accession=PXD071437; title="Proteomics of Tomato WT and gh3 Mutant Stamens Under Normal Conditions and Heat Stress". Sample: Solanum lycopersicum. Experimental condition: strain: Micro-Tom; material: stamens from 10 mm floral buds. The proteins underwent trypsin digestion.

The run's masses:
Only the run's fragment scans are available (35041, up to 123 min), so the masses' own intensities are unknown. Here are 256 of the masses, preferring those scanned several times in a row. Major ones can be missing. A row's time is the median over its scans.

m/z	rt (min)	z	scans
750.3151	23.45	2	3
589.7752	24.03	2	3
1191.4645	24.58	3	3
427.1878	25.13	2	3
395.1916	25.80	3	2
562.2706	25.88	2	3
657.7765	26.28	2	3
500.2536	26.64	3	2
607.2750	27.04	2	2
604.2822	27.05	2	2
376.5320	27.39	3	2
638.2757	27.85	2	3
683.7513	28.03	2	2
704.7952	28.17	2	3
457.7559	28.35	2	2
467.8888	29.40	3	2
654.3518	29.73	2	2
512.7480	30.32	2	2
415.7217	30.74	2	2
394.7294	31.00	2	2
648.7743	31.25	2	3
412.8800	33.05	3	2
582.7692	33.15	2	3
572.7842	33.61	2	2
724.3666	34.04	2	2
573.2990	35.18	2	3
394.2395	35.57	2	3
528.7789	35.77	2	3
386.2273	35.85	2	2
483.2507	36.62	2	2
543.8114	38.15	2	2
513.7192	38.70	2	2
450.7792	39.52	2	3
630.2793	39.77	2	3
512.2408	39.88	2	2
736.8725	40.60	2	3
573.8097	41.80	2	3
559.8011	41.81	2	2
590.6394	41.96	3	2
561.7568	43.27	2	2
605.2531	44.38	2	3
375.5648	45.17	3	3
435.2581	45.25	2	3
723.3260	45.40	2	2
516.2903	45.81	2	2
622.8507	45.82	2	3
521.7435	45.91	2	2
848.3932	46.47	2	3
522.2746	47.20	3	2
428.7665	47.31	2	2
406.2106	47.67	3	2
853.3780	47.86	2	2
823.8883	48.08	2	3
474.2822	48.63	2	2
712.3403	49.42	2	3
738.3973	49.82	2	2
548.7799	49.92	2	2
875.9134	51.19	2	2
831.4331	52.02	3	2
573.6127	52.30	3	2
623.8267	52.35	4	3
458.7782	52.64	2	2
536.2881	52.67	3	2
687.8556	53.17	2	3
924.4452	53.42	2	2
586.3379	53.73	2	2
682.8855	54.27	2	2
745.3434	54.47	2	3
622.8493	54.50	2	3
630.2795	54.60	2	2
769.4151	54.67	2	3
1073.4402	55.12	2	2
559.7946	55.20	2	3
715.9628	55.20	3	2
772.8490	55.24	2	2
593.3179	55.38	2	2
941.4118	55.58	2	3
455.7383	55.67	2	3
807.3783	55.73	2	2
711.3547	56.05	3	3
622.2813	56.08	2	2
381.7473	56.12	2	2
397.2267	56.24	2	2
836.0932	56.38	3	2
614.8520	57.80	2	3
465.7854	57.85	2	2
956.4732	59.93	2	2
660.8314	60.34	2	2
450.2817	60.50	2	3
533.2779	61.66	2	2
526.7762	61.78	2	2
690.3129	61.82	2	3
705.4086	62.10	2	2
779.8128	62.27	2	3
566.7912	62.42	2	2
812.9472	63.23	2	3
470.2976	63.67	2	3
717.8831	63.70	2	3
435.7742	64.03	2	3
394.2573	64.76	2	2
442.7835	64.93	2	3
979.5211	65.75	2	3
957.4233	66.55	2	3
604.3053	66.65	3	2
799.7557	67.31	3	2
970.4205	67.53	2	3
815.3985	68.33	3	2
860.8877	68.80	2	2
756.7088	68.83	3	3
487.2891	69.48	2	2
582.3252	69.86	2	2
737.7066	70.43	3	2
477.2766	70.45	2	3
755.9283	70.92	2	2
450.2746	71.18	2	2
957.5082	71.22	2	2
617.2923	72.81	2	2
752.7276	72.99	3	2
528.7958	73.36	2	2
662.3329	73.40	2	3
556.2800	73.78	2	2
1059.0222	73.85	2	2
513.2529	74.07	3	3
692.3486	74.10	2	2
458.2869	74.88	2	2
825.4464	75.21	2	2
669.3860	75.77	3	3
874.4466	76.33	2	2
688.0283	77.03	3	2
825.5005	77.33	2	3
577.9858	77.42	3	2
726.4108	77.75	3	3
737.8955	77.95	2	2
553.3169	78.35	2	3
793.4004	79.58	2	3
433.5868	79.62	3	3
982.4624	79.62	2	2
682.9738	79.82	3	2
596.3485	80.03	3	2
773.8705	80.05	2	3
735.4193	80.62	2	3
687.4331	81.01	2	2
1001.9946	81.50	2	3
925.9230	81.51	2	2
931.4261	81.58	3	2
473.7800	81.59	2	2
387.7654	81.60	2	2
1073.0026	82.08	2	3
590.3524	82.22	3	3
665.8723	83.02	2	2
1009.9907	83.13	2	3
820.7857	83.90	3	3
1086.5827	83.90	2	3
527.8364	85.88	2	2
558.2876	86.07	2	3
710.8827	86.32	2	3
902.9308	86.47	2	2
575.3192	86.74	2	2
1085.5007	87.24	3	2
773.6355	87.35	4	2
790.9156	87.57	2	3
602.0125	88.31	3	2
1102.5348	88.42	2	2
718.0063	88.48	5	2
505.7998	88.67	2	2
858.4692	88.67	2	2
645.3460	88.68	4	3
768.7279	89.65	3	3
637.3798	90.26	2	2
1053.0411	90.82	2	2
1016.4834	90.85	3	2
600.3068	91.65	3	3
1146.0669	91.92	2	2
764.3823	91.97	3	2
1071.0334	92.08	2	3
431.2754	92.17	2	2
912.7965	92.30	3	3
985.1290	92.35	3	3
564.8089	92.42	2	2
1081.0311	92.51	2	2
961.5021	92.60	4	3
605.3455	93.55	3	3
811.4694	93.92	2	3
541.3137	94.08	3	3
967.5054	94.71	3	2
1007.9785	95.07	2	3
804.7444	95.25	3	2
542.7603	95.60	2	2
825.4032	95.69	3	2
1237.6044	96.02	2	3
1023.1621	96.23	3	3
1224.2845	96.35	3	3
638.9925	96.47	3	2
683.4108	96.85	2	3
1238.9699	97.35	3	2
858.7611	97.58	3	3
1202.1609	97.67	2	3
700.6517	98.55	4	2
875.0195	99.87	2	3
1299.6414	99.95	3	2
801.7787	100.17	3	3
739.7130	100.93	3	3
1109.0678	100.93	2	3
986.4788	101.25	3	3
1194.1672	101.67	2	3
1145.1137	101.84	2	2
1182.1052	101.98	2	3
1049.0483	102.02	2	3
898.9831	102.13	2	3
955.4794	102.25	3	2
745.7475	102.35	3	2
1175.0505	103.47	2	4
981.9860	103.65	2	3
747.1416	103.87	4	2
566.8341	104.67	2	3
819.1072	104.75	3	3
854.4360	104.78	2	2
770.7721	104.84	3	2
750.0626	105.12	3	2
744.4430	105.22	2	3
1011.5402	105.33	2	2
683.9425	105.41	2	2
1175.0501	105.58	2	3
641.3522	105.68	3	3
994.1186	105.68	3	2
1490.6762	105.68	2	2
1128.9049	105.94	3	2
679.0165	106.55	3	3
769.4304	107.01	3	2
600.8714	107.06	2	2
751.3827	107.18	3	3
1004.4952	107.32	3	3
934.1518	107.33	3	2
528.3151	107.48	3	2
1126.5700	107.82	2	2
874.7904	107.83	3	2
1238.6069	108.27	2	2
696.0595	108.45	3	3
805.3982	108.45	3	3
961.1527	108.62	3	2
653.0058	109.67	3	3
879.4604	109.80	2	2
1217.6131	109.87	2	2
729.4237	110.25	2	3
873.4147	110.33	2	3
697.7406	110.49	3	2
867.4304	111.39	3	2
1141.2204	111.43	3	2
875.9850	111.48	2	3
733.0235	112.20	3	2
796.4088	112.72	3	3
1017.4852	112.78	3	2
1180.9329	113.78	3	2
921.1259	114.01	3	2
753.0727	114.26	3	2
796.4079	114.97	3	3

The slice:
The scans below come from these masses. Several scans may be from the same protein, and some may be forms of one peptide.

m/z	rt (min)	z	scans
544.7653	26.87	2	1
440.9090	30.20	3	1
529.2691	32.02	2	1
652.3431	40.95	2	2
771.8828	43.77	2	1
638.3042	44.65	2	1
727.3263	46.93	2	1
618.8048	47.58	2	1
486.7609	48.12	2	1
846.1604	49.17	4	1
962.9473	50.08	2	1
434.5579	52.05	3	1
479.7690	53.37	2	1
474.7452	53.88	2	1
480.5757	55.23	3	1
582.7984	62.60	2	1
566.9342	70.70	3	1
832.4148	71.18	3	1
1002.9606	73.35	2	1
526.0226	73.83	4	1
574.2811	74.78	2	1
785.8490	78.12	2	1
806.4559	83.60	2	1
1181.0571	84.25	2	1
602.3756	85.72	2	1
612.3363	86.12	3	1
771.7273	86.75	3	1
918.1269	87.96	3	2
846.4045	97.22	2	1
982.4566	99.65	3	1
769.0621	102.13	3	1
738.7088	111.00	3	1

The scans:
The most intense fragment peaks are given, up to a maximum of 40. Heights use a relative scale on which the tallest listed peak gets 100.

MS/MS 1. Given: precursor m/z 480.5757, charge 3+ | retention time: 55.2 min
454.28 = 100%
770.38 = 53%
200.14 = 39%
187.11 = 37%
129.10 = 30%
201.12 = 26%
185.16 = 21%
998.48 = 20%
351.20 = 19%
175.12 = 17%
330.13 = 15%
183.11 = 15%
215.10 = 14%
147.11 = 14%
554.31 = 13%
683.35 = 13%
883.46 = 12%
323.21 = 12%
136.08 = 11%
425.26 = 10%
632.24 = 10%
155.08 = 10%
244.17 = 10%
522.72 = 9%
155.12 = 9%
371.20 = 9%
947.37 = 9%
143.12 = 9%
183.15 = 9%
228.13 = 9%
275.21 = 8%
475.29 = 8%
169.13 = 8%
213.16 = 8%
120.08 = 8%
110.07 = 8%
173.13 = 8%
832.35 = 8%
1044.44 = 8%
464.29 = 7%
Fragment ions: H immonium 110.07, y1 175.12, a2 200.14, b2 228.13, int(DVD) 330.13, y3 425.26, y4 554.31, y5 683.35, y6 770.38, y7 883.46, y8 998.48
Peptide: NLDVDISEEHLR
Estimated probability: 0.99
From: Polyadenylate-binding protein (A0A3Q7JGW9)

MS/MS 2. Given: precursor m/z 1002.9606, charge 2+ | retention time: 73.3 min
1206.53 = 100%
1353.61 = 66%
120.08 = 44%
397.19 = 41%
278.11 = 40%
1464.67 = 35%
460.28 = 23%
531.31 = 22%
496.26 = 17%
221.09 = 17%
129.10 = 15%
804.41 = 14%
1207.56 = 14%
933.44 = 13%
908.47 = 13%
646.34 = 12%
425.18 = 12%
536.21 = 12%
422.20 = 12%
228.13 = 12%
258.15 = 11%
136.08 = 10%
Fragment ions: F immonium 120.08, y1-H2O 129.10, Y immonium 136.08, b2 221.09, int(VQ) 228.13, y2-H2O 258.15, b3 278.11, a4 397.19, b4 425.18, y4 460.28, y5 531.31, y6 646.34, y8 804.41, y9 933.44, y12 1206.53, y13 1353.61, y14-NH3 1464.67
Peptide: GYGFVQFGSEESADAAIEK
Estimated probability: 0.99
From: Polyadenylate-binding protein (A0A3Q7JGW9)

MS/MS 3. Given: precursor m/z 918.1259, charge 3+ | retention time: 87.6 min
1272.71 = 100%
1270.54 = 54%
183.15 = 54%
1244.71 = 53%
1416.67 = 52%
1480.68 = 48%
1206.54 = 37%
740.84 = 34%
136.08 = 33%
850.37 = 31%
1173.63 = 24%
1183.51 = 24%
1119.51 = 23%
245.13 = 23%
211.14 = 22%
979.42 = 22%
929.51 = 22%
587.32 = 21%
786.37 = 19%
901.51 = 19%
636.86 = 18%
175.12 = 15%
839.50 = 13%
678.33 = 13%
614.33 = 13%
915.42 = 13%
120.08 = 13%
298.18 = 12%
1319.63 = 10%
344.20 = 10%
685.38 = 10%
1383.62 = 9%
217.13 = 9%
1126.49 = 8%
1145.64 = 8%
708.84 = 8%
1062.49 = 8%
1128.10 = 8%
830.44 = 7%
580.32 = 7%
Fragment ions: nothing assigned
Peptide: no confident match

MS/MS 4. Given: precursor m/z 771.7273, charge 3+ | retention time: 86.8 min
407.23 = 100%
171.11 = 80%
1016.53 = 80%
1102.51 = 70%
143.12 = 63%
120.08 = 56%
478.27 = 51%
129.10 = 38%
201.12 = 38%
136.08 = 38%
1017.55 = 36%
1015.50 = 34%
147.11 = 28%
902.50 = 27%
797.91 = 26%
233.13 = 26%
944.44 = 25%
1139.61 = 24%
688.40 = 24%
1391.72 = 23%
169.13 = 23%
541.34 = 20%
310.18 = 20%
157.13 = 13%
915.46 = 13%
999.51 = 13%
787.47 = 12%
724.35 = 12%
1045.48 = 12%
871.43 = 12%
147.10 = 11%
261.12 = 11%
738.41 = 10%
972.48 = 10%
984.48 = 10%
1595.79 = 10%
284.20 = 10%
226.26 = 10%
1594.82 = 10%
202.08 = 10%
Fragment ions: F immonium 120.08, y1-H2O 129.10, Y immonium 136.08, a2 143.12, y1 147.11, b2 171.11, int(IS) 201.12, int(SN) 202.08, int(PY-CO) 233.13, int(PY) 261.12, b3 284.20, y2 310.18, y3 407.23, y4 478.27, y6 738.41, y15²⁺ 797.91, y16²⁺ 871.43, y19²⁺ 1015.50, y10 1139.61, y15 1594.82
Peptide: VAISNSFGFGGHNSSILFAPYK
Estimated probability: 0.85
From: 3-oxoacyl-[acyl-carrier-protein] synthase I, chloroplastic (A0A3Q7J3T3)

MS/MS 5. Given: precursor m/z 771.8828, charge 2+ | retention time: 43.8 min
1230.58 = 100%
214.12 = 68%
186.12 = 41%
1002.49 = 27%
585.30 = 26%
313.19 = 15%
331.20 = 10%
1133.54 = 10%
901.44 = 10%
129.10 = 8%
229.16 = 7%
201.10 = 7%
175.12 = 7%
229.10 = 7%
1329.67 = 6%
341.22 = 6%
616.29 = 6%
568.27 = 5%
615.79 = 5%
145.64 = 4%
Fragment ions: y1 175.12, a2 186.12, int(PM-CO) 201.10, b2 214.12, int(PM) 229.10, b3 313.19, y5-NH3 568.27, y5 585.30, y11²⁺ 615.79, y11²⁺ M+1 616.29, y8 901.44, y9 1002.49, y11 1230.58
Peptide: NVVPMTTSQPPSER
Estimated probability: 0.99
From: Cellulose synthase (LOC101246863, A0A3Q7EJE4)

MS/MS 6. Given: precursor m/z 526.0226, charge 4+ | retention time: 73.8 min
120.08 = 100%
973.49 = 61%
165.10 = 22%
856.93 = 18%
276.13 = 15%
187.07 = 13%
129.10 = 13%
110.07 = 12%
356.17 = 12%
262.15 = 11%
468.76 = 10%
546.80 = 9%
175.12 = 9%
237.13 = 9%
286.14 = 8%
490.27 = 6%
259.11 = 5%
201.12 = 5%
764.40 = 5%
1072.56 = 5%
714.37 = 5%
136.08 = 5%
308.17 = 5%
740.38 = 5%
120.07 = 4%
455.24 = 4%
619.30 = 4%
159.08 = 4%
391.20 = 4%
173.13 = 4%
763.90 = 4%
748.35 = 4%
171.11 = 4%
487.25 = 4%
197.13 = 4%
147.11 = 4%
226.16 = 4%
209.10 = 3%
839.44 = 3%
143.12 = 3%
Fragment ions: H immonium 110.07, F immonium 120.08, int(IG-CO) 143.12, int(GE-CO) 159.08, int(IG) 171.11, y1 175.12, int(GE) 187.07, int(VP) 197.13, int(AH) 209.10, int(PK) 226.16, int(HV) 237.13, b2-NH3 259.11, y2 262.15, b2 276.13, int(GEV) 286.14, int(AHV) 308.17, int(FAH) 356.17, y3 391.20, int(VFAH) 455.24, y8²⁺ 487.25, y4 490.27, y5 619.30, y12²⁺ 714.37, y6 748.35, y13²⁺ 763.90, y13²⁺ M+1 764.40, y15²⁺ 856.93, y8 973.49, y9 1072.56
Peptide: FQIGEVFAHVPKEEVESR
Estimated probability: 0.99
From: Prefoldin subunit 4 (A0A3Q7EMC7)

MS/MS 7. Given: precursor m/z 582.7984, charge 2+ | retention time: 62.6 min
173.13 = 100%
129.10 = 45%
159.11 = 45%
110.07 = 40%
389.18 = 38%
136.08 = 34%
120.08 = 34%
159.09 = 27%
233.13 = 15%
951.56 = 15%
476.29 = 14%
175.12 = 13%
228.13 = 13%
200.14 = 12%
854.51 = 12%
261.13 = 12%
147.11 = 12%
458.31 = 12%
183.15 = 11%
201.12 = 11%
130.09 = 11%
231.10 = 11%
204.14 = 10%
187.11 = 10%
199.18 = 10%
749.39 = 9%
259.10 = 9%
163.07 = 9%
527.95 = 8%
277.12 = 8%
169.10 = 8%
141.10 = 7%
Fragment ions: nothing assigned
Peptide: no reliable match

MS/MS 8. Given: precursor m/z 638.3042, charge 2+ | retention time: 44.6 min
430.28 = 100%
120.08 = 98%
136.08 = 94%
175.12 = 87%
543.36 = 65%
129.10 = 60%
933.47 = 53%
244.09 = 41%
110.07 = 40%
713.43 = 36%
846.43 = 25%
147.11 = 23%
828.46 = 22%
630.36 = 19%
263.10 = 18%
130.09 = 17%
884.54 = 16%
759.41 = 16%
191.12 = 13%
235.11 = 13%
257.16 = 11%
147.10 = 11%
Fragment ions: nothing assigned
Peptide: none found

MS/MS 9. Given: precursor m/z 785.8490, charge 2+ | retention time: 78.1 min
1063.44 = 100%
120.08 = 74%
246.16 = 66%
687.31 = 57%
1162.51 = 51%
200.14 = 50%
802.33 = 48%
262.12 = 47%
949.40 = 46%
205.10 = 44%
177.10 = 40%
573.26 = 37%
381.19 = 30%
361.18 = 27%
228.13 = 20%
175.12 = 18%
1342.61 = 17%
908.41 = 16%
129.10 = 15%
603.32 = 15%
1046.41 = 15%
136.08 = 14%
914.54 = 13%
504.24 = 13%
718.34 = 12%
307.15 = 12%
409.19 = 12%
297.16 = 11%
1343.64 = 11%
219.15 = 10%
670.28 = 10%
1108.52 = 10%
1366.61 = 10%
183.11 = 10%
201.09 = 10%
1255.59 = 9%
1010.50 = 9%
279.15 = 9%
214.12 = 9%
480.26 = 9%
Fragment ions: F immonium 120.08, y1 175.12, a2 177.10, b2 205.10, int(VN) 214.12, y2 246.16, b3 262.12, y3 361.18, a4 381.19, b4 409.19, y5 573.26, y6-NH3 670.28, y6 687.31, y7 802.33, y8 949.40, y9-NH3 1046.41, y9 1063.44, y10 1162.51, y12 1366.61
Peptide: GFGFVNFDNPDDAR
Estimated probability: 0.99
From: Polyadenylate-binding protein (A0A3Q7JGW9)

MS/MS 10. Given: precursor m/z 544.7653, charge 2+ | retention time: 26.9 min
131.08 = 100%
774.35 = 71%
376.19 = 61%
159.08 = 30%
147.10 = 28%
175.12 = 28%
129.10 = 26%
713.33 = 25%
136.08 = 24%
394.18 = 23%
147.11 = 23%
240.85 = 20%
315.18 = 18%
Fragment ions: a2 131.08, b2 159.08, y1 175.12, b3 315.18, y3 376.19, b6 713.33, y6 774.35
Peptide: ASRPWDSNR
Estimated probability: 0.99
From: 3-oxoacyl-[acyl-carrier-protein] synthase I, chloroplastic (A0A3Q7J3T3)

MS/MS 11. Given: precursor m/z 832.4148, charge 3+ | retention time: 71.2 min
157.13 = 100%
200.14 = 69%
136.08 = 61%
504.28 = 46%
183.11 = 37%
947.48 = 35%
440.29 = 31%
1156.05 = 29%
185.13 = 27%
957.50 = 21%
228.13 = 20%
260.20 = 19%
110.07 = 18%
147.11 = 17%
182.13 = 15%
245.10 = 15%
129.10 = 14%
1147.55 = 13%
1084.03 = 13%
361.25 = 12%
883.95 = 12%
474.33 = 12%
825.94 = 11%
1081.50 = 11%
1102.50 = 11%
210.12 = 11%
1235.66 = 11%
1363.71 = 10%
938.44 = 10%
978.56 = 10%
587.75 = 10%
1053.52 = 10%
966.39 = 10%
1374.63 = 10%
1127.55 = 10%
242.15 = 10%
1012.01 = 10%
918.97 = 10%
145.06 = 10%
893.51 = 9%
Fragment ions: y1-H2O 129.10, int(GS) 145.06, y1 147.11, a2 157.13, b2 185.13, b3 242.15, y2 260.20, y3 361.25, y4 474.33, y14²⁺ 825.94, y16²⁺ 918.97, y17²⁺ 947.48, y8 978.56, y18²⁺ 1012.01, y20²⁺ 1084.03, y21²⁺ 1127.55, y22-NH3²⁺ 1147.55, y22²⁺ 1156.05, y10 1235.66, y11 1363.71
Peptide: AIGSGSEGADSSLQEQFNKDLTLK
Estimated probability: 0.99
From: Proteasome subunit alpha type (LOC101266742, A0A3Q7HJJ7)

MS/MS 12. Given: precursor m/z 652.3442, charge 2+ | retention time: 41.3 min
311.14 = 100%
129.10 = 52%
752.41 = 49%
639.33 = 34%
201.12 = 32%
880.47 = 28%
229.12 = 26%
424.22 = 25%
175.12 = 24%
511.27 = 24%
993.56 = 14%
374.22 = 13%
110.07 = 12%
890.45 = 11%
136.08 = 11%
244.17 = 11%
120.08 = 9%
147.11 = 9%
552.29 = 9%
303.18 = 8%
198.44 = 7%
Fragment ions: H immonium 110.07, y1 175.12, y2 303.18, b3 311.14, y3 374.22, b4 424.22, y4 511.27, b5 552.29, y5 639.33, y6 752.41, y7 880.47, y8 993.56
Peptide: (pyro)-QAQLQLQHAQR
Estimated probability: 0.99
From: Polyadenylate-binding protein (A0A3Q7JGW9)

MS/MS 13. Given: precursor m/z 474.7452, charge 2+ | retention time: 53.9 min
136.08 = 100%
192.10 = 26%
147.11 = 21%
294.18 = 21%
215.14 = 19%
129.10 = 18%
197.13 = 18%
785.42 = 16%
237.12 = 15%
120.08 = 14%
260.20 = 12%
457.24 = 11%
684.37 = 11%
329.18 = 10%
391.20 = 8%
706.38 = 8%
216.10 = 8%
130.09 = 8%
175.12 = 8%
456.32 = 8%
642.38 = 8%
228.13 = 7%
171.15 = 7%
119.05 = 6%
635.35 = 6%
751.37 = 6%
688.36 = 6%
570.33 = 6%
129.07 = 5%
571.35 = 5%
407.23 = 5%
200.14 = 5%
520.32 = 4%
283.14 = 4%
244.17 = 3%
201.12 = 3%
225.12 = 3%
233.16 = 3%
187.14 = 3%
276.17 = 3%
Fragment ions: F immonium 120.08, y1-H2O 129.10, y1-NH3 130.09, Y immonium 136.08, y1 147.11, int(NL-CO) 200.14, int(TN) 216.10, int(NL) 228.13, a2 237.12, y2-H2O 276.17, y2 294.18, int(TNL) 329.18, int(NLY) 391.20, y3 457.24, y4 570.33, y5 684.37, y6 785.42
Peptide: YTNLYFK
Estimated probability: 0.99
From: Polyadenylate-binding protein (A0A3Q7JGW9)

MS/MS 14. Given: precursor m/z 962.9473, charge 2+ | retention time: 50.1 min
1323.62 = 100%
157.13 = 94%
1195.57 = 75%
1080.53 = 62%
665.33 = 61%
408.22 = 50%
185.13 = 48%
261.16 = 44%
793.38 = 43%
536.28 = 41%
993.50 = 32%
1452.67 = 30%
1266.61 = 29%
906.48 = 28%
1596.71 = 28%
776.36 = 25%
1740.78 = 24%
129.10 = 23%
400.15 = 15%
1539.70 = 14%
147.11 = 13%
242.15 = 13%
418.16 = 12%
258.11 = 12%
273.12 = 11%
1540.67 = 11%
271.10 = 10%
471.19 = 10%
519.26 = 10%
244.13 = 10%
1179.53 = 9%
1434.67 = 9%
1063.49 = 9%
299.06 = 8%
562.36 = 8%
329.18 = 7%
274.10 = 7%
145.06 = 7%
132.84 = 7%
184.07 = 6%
Against scan 11, this peptide measures about 570.34 Da lighter. Recurring here: that scan's b2, b3 and y1. Moved by the same mass: that scan's y8 to 408.22 (y3 here), y10 to 665.33 (y5 here), y11 to 793.38 (y6 here).
Fragment ions: y1-H2O 129.10, int(GS) 145.06, y1 147.11, a2 157.13, b2 185.13, b3 242.15, y2-NH3 244.13, int(QE) 258.11, y2 261.16, int(GSE) 274.10, b4 329.18, y3 408.22, y4-NH3 519.26, y4 536.28, y5 665.33, y6-NH3 776.36, y6 793.38, y7 906.48, y8 993.50, y9 1080.53, y10 1195.57, y11 1266.61, y12 1323.62, y13-H2O 1434.67, y13 1452.67, y14 1539.70, y15 1596.71, y17 1740.78
Peptide: AIGSGSEGADSSLQEQFNK
Estimated probability: 0.99
From: Proteasome subunit alpha type (LOC101266742, A0A3Q7HJJ7)

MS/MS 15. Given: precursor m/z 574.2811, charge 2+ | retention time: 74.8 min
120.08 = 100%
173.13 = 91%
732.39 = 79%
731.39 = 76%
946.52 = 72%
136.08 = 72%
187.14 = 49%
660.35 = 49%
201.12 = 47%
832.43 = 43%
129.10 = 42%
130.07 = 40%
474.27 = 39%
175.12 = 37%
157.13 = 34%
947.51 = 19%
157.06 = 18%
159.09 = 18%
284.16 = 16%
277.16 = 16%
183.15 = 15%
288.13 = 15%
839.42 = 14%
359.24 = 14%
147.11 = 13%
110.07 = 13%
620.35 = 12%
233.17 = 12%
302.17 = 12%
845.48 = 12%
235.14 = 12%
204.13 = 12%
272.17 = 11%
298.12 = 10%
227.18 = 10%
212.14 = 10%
Fragment ions: W immonium 159.09, y1 175.12, a2 288.13, b2-H2O 298.12, y3 359.24, y4 474.27, y5 660.35, y6 731.39, y7 832.43
Peptide: EWTAWDIAR
Estimated probability: 0.99
From: Rhodanese domain-containing protein (LOC101262218, A0A3Q7GTJ7)

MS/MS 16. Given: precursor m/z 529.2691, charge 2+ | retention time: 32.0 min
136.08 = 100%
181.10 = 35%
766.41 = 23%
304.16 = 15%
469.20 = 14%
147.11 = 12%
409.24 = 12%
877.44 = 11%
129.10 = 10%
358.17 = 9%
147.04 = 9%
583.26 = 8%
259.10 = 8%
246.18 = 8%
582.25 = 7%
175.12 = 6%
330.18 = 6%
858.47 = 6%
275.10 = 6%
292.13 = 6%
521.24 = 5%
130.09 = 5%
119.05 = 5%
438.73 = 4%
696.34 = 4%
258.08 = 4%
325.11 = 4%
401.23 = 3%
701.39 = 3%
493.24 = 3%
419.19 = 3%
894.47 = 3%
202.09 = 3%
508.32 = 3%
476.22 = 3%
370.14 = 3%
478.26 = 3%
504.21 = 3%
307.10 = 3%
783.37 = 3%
Fragment ions: y1-H2O 129.10, y1-NH3 130.09, Y immonium 136.08, y1 147.11, y2 246.18, int(GSN) 259.10, b2-NH3 275.10, b2 292.13, int(GSNV) 358.17, y3 409.24, y8-H2O²⁺ 438.73, y4 508.32, y7 766.41, y8-NH3 877.44, y8 894.47
Peptide: YQGSNVYVK
Estimated probability: 0.99
From: Polyadenylate-binding protein (A0A3Q7JGW9)

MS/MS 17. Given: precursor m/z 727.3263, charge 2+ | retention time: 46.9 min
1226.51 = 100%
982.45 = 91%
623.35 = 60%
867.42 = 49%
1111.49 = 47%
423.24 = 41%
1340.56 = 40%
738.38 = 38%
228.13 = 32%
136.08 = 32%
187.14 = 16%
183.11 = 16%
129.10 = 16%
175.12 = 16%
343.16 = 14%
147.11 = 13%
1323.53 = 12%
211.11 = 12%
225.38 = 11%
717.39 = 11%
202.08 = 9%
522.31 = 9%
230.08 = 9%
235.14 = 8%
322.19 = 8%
Fragment ions: y1 175.12, int(ND-CO) 202.08, b2-NH3 211.11, b2 228.13, int(ND) 230.08, y2 322.19, b3 343.16, y3 423.24, y4 522.31, y5 623.35, y6 738.38, y7 867.42, y8 982.45, y9 1111.49, y10 1226.51, y11-NH3 1323.53, y11 1340.56
Peptide: INDEDEDTVTFR
Estimated probability: 0.99
From: K Homology domain-containing protein (LOC101248503, A0A3Q7HLD4)

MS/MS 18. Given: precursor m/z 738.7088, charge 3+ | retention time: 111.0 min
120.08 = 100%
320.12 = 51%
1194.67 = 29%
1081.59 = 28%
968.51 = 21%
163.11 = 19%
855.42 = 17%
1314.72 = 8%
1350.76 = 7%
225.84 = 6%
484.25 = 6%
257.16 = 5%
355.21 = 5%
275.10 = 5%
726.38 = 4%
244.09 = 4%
Fragment ions: F immonium 120.08, int(GEG) 244.09, b3 320.12, y3 355.21, y4 484.25, y6 726.38, y7 855.42, y8 968.51, y9 1081.59, y10 1194.67, y12 1350.76
Peptide: DGFVMGEGAGVLLLEELEHAK
Estimated probability: 0.90
From: 3-oxoacyl-[acyl-carrier-protein] synthase I, chloroplastic (A0A3Q7J3T3)

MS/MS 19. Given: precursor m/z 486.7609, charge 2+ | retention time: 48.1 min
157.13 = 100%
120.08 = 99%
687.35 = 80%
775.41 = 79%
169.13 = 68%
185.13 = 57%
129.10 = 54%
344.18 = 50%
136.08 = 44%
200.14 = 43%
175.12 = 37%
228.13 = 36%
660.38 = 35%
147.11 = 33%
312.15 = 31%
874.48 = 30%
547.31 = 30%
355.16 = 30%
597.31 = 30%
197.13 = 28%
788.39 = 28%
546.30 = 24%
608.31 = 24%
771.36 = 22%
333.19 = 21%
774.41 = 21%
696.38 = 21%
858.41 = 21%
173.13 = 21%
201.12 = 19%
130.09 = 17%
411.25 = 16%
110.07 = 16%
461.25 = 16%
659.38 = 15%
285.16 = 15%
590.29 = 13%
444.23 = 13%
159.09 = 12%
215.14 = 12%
Fragment ions: y1-H2O 129.10, y1-NH3 130.09, y1 147.11, a2 157.13, W immonium 159.09, b2 185.13, y2 333.19, y5²⁺ 344.18, int(PEQ) 355.16, y3-NH3 444.23, y3 461.25, y4 590.29, y5 687.35, y6-NH3 771.36, y6 788.39
Peptide: ALTPEQWK
Estimated probability: 0.99
From: BolA-like protein (LOC101263959, A0A3Q7INR0)

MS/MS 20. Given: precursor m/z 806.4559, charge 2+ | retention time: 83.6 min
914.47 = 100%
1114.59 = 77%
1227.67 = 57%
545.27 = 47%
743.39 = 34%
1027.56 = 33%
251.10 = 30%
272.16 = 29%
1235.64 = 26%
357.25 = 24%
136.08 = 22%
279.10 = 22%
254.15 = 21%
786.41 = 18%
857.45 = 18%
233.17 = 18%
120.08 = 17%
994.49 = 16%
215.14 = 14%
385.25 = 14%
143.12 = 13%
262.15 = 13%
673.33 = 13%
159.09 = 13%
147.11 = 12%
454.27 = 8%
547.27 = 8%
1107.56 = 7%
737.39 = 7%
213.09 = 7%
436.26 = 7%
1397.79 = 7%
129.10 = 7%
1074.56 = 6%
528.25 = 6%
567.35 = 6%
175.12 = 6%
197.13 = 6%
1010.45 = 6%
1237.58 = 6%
Fragment ions: y1 175.12, b2-H2O 197.13, b2 215.14, b3-H2O 254.15, y2 262.15, b3 272.16, a4 357.25, b4 385.25, y5-NH3 528.25, y5 545.27, b6-H2O 567.35, y6 673.33, y7 786.41, y8 857.45, y9 914.47, y10 1027.56, y11 1114.59, y12 1227.67, y14 1397.79
Peptide: LTGILSLGALQPGESR
Estimated probability: 0.99
From: Amine oxidase (LOC101253199, K4C8P2)

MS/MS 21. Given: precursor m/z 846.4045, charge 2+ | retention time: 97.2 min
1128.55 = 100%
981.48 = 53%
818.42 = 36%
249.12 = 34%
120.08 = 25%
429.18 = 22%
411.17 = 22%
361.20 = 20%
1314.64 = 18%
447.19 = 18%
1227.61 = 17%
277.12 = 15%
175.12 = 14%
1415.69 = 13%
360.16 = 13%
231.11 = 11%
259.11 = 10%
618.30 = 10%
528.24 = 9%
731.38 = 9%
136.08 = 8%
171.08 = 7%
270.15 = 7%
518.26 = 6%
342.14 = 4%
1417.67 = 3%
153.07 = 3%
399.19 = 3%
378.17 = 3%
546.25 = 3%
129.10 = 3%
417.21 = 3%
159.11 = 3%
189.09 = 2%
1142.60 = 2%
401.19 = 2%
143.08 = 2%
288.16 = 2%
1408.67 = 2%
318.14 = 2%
Fragment ions: F immonium 120.08, Y immonium 136.08, int(TS-H2O) 171.08, y1 175.12, int(TS) 189.09, a2 249.12, b2-H2O 259.11, int(TSV-H2O) 270.15, b2 277.12, int(TSV) 288.16, b3-H2O 360.16, y2 361.20, b3 378.17, b4-H2O 447.19, b5-H2O 546.25, y4 618.30, y5 731.38, y6 818.42, y7 981.48, y8 1128.55, y9 1227.61, y10 1314.64, y11 1415.69
Peptide: EFTSVFYSLQEWR
Estimated probability: 0.99
From: EF-hand domain-containing protein (LOC101266882, A0A3Q7JF86)

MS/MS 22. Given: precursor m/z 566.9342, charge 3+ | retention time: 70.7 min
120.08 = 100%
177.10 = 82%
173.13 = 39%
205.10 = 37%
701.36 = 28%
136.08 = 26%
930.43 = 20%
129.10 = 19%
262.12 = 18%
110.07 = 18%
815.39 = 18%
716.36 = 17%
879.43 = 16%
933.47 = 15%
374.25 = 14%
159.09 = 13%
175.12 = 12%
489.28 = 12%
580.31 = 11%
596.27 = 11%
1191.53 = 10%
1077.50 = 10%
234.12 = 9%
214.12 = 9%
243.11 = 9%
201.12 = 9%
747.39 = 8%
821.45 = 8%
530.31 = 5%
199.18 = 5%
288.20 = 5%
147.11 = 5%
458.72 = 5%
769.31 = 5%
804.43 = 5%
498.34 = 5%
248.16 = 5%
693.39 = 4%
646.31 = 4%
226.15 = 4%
Compared with scan 9, this peptide measures about 128.10 Da heavier. The peaks in common include that scan's b2 and b3. Shifted by that mass: scan 9's y2 to 374.25 (y3 here), y3 to 489.28 (y4 here), y5 to 701.36 (y6 here), y7 to 930.43 (y8 here), y8 to 1077.50 (y9 here).
Fragment ions: F immonium 120.08, y1-H2O 129.10, y1 147.11, a2 177.10, b2 205.10, int(VN) 214.12, a3 234.12, b3 262.12, y3 374.25, y4 489.28, y10²⁺ 596.27, y6 701.36, y8 930.43, y9 1077.50, y10 1191.53
Peptide: GFGFVNFDNPDDARK
Estimated probability: 0.99
From: Polyadenylate-binding protein (A0A3Q7JGW9)
Probably mixed in: SLEHLLQYGEQNIR, 3+, precursor 567.30. Ions: y1 175.12, b2 201.12, y2 288.20, y4 530.31, b5 580.31, b6 693.39, b7 821.45, y7 879.43

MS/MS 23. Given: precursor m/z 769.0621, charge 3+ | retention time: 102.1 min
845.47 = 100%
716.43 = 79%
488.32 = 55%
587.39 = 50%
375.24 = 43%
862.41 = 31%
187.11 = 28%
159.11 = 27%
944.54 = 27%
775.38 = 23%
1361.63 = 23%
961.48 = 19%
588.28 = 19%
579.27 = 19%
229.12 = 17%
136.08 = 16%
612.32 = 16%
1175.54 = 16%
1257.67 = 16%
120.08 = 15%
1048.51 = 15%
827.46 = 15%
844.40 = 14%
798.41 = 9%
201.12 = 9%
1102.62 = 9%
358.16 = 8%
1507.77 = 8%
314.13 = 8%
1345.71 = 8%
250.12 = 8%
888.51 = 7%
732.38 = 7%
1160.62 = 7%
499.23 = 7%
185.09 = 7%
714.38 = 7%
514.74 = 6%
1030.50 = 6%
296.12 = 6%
Fragment ions: Y immonium 136.08, a2 159.11, int(SP) 185.09, b2 187.11, int(IS) 201.12, int(EV) 229.12, int(PSE-H2O) 296.12, int(PSE) 314.13, int(EVE) 358.16, y3 375.24, y4 488.32, int(PTYH) 499.23, y5 587.39, int(PTYHL) 612.32, y6 716.43, int(PTYHLY) 775.38, b7 798.41, y7-H2O 827.46, y7 845.47, y8 944.54, b8 961.48, b9-H2O 1030.50, b9 1048.51, y10 1160.62, y11 1257.67, b12 1361.63, y13 1507.77
Peptide: VSPTYHLYSPSEVEEVISRL
Estimated probability: 0.99
From: a variant or close relative of Proteasome subunit alpha type (LOC101266742, A0A3Q7HJJ7)

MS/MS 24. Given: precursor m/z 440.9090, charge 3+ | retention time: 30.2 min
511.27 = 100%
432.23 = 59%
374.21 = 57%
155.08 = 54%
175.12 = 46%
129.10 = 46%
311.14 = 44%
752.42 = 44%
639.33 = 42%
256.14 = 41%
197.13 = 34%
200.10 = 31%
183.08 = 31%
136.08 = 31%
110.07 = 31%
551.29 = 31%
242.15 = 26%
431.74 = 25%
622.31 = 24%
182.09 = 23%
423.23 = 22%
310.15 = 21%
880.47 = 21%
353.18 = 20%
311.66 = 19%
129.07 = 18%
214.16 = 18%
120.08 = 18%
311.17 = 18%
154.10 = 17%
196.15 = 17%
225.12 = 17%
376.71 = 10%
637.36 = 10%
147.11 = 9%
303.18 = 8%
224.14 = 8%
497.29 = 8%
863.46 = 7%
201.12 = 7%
Relative to scan 12, the neutral mass is about 17.03 Da heavier. Recurring here: that scan's y1, y2, y3, y4, y5, y6 and y7.
Fragment ions: H immonium 110.07, y1 175.12, b2-H2O 182.09, b2-NH3 183.08, b2 200.10, int(QL-CO) 214.16, int(QL) 242.15, y4²⁺ 256.14, y2 303.18, b3-H2O 310.15, b3-NH3 311.14, y5-NH3²⁺ 311.66, y3 374.21, y6²⁺ 376.71, b4-H2O 423.23, y7-NH3²⁺ 432.23, y8²⁺ 497.29, y4 511.27, b5-H2O 551.29, y5-NH3 622.31, y5 639.33, y6 752.42, y7 880.47
Peptide: QAQLQLQHAQR
Estimated probability: 0.99
From: Polyadenylate-binding protein (A0A3Q7JGW9)

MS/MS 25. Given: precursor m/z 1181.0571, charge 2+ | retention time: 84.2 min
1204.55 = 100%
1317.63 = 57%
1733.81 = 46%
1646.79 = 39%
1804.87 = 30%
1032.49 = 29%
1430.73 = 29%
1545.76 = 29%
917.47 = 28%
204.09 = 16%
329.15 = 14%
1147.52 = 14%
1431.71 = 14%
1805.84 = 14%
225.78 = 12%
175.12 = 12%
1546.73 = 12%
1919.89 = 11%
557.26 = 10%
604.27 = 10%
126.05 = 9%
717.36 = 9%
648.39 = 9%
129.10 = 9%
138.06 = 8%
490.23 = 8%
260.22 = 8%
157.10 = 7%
Fragment ions: a2 129.10, b2 157.10, y1 175.12, b4 329.15, y4 490.23, b6 557.26, y5 604.27, y6 717.36, y8 917.47, y9 1032.49, y10 1147.52, y11 1204.55, y12 1317.63, y13 1430.73, y14 1545.76, y15 1646.79, y16 1733.81, y17 1804.87, y18 1919.89
Peptide: GVGDIDASTDILGDDSLLNDEAR
Estimated probability: 0.99
From: Cellulose synthase (LOC101246863, A0A3Q7EJE4)

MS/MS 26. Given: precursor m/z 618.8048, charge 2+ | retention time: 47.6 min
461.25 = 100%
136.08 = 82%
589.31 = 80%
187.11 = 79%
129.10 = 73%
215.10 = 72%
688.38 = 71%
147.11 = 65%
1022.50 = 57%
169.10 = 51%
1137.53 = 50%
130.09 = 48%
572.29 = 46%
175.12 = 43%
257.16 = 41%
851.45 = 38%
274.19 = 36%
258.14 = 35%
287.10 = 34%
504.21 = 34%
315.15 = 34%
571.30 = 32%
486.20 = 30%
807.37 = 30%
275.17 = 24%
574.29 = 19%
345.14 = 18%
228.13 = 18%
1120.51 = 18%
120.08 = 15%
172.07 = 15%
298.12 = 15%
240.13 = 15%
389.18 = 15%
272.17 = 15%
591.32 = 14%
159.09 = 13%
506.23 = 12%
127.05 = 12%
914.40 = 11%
Fragment ions: y1-H2O 129.10, y1-NH3 130.09, Y immonium 136.08, y1 147.11, W immonium 159.09, int(GN) 172.07, a2 187.11, b2 215.10, int(VQ) 228.13, y2-H2O 257.16, y2-NH3 258.14, y2 275.17, int(DGN) 287.10, int(QW) 315.15, y3 461.25, y4-H2O 571.30, y4-NH3 572.29, y4 589.31, y5 688.38, y6 851.45, y8 1022.50, y9-NH3 1120.51, y9 1137.53
Peptide: VDGNYVQWQK
Estimated probability: 0.99
From: Amine oxidase (LOC101253199, K4C8P2)

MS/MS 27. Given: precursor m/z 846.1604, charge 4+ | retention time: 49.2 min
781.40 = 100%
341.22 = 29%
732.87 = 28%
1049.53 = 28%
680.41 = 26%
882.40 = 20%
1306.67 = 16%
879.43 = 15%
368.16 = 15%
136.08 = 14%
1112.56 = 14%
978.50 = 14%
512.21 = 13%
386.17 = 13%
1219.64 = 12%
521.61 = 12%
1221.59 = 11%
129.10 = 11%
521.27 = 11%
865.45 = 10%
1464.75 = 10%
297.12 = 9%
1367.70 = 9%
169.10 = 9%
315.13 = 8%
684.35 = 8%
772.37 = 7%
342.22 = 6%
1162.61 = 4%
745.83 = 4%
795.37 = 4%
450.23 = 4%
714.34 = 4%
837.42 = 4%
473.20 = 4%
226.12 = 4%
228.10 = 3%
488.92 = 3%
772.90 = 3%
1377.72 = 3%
Fragment ions: y1-H2O 129.10, Y immonium 136.08, int(PA) 169.10, b4-H2O²⁺ 226.12, y3 341.22, int(PPPSA) 450.23, y14³⁺ 488.92, y15³⁺ 521.27, y15³⁺ M+1 521.61, y6 680.41, y13²⁺ 684.35, y14²⁺ 732.87, y15-NH3²⁺ 772.90, y15²⁺ 781.40, y17²⁺ 865.45, y10 1112.56, y13 1367.70, y14 1464.75
Peptide: ENKPQSSSPYGGAGAGYPAPPPSAPYGDPNKPPK with an M+1 precursor
Estimated probability: 0.60
From: EF-hand domain-containing protein (LOC101266882, A0A3Q7JF86), if the peptide is right

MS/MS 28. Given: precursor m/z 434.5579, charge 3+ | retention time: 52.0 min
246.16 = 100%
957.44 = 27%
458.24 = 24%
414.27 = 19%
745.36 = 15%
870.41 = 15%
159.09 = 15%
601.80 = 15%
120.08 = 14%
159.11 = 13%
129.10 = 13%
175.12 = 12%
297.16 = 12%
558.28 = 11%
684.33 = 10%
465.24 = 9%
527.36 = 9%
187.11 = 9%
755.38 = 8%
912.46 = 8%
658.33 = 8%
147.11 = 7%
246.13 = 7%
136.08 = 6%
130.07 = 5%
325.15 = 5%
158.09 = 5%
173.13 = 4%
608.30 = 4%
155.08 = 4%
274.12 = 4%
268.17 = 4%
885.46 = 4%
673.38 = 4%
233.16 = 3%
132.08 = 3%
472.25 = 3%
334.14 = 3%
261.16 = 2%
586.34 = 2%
Fragment ions: y1-NH3 158.09, W immonium 159.09, a2 159.11, y1 175.12, b2 187.11, int(SW-CO) 246.13, y2 246.16, int(SW) 274.12, y4 458.24, y8²⁺ 465.24, int(SLRD) 472.25, y9²⁺ 558.28, y10²⁺ 601.80, y8-NH3 912.46
Peptide: VSWSLRDPDAR
Estimated probability: 0.99
From: Polyadenylate-binding protein (A0A3Q7JGW9)

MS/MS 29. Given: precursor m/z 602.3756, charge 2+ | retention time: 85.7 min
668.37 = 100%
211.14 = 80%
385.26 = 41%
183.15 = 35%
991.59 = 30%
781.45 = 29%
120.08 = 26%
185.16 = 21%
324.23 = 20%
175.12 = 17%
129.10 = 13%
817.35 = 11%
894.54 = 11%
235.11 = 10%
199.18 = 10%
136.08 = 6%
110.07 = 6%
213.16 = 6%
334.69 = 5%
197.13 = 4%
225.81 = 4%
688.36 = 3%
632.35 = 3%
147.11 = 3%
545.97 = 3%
Fragment ions: y1 175.12, int(PL-CO) 183.15, a2 185.16, int(VP) 197.13, int(PL) 211.14, b2 213.16, int(PLL) 324.23, y6²⁺ 334.69, y3 385.26, y6 668.37, y7 781.45, y8 894.54, y9 991.59
Peptide: LVPLLPADPLR
Estimated probability: 0.99
From: Amine oxidase (LOC101253199, K4C8P2)

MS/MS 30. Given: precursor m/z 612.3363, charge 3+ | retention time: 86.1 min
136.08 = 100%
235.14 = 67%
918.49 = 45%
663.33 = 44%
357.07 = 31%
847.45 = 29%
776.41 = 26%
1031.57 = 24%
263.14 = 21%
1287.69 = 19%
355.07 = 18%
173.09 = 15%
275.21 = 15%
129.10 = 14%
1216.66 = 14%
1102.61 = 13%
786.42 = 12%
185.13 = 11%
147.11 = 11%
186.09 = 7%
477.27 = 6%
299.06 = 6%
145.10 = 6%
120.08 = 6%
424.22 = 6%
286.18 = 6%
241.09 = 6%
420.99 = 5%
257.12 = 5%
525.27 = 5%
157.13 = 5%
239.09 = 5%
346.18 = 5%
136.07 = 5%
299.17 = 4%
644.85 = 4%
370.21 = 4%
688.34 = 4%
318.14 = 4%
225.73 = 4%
Fragment ions: y1-H2O 129.10, Y immonium 136.08, int(TA-CO) 145.10, y1 147.11, int(AI-CO) 157.13, int(TA) 173.09, int(AI) 185.13, int(AN) 186.09, a2 235.14, int(ANA) 257.12, b2 263.14, y2 275.21, int(TAI) 286.18, int(IAN) 299.17, b3-H2O 346.18, int(AIAN) 370.21, y4 477.27, y6 663.33, y7 776.41, b8-H2O 786.42, y8 847.45, y9 918.49, y10 1031.57, y11 1102.61, y12 1216.66, y13 1287.69
Peptide: VYTAIANALAAIGESDKK
Estimated probability: 0.99
From: K Homology domain-containing protein (LOC101248503, A0A3Q7HLD4)

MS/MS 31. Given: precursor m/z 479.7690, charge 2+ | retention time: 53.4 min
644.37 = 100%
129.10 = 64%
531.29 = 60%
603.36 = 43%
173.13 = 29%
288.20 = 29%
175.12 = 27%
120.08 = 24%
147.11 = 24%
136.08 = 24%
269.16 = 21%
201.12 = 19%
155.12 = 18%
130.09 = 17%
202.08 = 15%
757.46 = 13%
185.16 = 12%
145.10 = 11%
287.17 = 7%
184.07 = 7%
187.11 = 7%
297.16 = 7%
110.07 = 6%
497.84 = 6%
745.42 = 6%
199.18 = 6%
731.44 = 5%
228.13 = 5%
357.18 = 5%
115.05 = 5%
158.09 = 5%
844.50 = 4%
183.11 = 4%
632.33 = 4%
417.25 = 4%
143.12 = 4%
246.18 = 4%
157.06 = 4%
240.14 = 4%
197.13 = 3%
Fragment ions: b2 115.05, y1-NH3 158.09, int(SI-CO) 173.13, y1 175.12, int(SI-H2O) 183.11, b3-H2O 184.07, int(SI) 201.12, b3 202.08, int(IN) 228.13, y2 288.20, b4-H2O 297.16, int(INE) 357.18, y3 417.25, y4 531.29, y5 644.37, y6 757.46, y7 844.50
Peptide: GGSIINEIR
Estimated probability: 0.99
From: K Homology domain-containing protein (LOC101248503, A0A3Q7HLD4)

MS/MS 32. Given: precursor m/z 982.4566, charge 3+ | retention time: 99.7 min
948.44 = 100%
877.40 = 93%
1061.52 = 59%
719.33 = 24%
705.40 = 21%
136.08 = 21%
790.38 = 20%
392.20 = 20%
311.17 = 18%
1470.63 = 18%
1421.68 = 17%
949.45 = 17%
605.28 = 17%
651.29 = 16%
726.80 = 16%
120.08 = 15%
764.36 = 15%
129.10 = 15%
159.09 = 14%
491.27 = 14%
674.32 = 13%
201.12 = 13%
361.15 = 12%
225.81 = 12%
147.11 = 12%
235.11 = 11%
Fragment ions: F immonium 120.08, y1-H2O 129.10, y1 147.11, int(SI) 201.12, b2 235.11, b4-H2O 361.15, y5 605.28, b7-H2O 674.32, y6 719.33, y7 790.38, y8 877.40, y9 948.44, y10 1061.52, b15 1470.63
Peptide: SFGSIAESAADGTEM(ox)LSTLLASANSDQQK
Estimated probability: 0.90
From: Polyadenylate-binding protein (A0A3Q7JGW9)

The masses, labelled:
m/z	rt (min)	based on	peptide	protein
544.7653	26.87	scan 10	ASRPWDSNR	3-oxoacyl-[acyl-carrier-protein] synthase I, chloroplastic (A0A3Q7J3T3)
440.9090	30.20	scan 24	QAQLQLQHAQR	Polyadenylate-binding protein (A0A3Q7JGW9)
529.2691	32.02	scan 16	YQGSNVYVK	Polyadenylate-binding protein (A0A3Q7JGW9)
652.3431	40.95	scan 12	(pyro)-QAQLQLQHAQR	Polyadenylate-binding protein (A0A3Q7JGW9)
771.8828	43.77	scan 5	NVVPMTTSQPPSER	Cellulose synthase (A0A3Q7EJE4)
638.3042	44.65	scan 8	unknown	-
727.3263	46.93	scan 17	INDEDEDTVTFR	K Homology domain-containing protein (A0A3Q7HLD4)
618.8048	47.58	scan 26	VDGNYVQWQK	Amine oxidase (K4C8P2)
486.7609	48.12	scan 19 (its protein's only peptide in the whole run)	ALTPEQWK	BolA-like protein (A0A3Q7INR0) (rests on one peptide)
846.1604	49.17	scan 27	ENKPQSSSPYGGAGAGYPAPPPSAPYGDPNKPPK with an M+1 precursor (uncertain)	EF-hand domain-containing protein (A0A3Q7JF86), if the peptide is right
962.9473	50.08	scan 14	AIGSGSEGADSSLQEQFNK	Proteasome subunit alpha type (A0A3Q7HJJ7)
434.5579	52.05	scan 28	VSWSLRDPDAR	Polyadenylate-binding protein (A0A3Q7JGW9)
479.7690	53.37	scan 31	GGSIINEIR	K Homology domain-containing protein (A0A3Q7HLD4)
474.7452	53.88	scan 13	YTNLYFK	Polyadenylate-binding protein (A0A3Q7JGW9)
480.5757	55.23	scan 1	NLDVDISEEHLR	Polyadenylate-binding protein (A0A3Q7JGW9)
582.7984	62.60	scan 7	unknown	-
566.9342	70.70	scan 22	GFGFVNFDNPDDARK	Polyadenylate-binding protein (A0A3Q7JGW9)
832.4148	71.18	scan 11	AIGSGSEGADSSLQEQFNKDLTLK	Proteasome subunit alpha type (A0A3Q7HJJ7)
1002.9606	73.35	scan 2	GYGFVQFGSEESADAAIEK	Polyadenylate-binding protein (A0A3Q7JGW9)
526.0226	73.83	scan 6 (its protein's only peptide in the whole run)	FQIGEVFAHVPKEEVESR	Prefoldin subunit 4 (A0A3Q7EMC7) (rests on one peptide)
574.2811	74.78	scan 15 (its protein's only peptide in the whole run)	EWTAWDIAR	Rhodanese domain-containing protein (A0A3Q7GTJ7) (rests on one peptide)
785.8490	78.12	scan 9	GFGFVNFDNPDDAR	Polyadenylate-binding protein (A0A3Q7JGW9)
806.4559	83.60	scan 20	LTGILSLGALQPGESR	Amine oxidase (K4C8P2)
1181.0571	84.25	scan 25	GVGDIDASTDILGDDSLLNDEAR	Cellulose synthase (A0A3Q7EJE4)
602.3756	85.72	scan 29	LVPLLPADPLR	Amine oxidase (K4C8P2)
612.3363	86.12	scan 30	VYTAIANALAAIGESDKK	K Homology domain-containing protein (A0A3Q7HLD4)
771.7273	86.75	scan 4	VAISNSFGFGGHNSSILFAPYK	3-oxoacyl-[acyl-carrier-protein] synthase I, chloroplastic (A0A3Q7J3T3)
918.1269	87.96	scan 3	unknown	-
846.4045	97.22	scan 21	EFTSVFYSLQEWR	EF-hand domain-containing protein (A0A3Q7JF86)
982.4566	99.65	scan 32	SFGSIAESAADGTEM(ox)LSTLLASANSDQQK	Polyadenylate-binding protein (A0A3Q7JGW9)
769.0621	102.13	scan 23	VSPTYHLYSPSEVEEVISRL	a variant or close relative of Proteasome subunit alpha type (A0A3Q7HJJ7)
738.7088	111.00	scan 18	DGFVMGEGAGVLLLEELEHAK	3-oxoacyl-[acyl-carrier-protein] synthase I, chloroplastic (A0A3Q7J3T3)

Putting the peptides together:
- Scans 1, 2, 9, 12, 13, 16, 22, 24, 28 and 32: 9 peptides of Polyadenylate-binding protein (A0A3Q7JGW9). These scans cover residues 85-95, 141-159, 190-208, 232-246, 291-299, 376-386 and 513-541 of its 961 residues.
- Scans 4, 10 and 18: 3 peptides of 3-oxoacyl-[acyl-carrier-protein] synthase I, chloroplastic (A0A3Q7J3T3). These scans cover residues 284-313 and 457-478 of its 478 residues.
- Scans 5 and 25: 2 peptides of Cellulose synthase (LOC101246863, A0A3Q7EJE4). These scans cover residues 222-258 of its 1083 residues.
- Scans 11, 14 and 23: 3 peptides of Proteasome subunit alpha type (LOC101266742, A0A3Q7HJJ7) or of its close relatives.
- Scans 17, 30 and 31: 3 peptides of K Homology domain-containing protein (LOC101248503, A0A3Q7HLD4). These scans cover residues 114-131, 377-388 and 403-411 of its 617 residues.
- Scans 20, 26 and 29: 3 peptides of Amine oxidase (LOC101253199, K4C8P2). These scans cover residues 302-312, 343-352 and 513-528 of its 774 residues.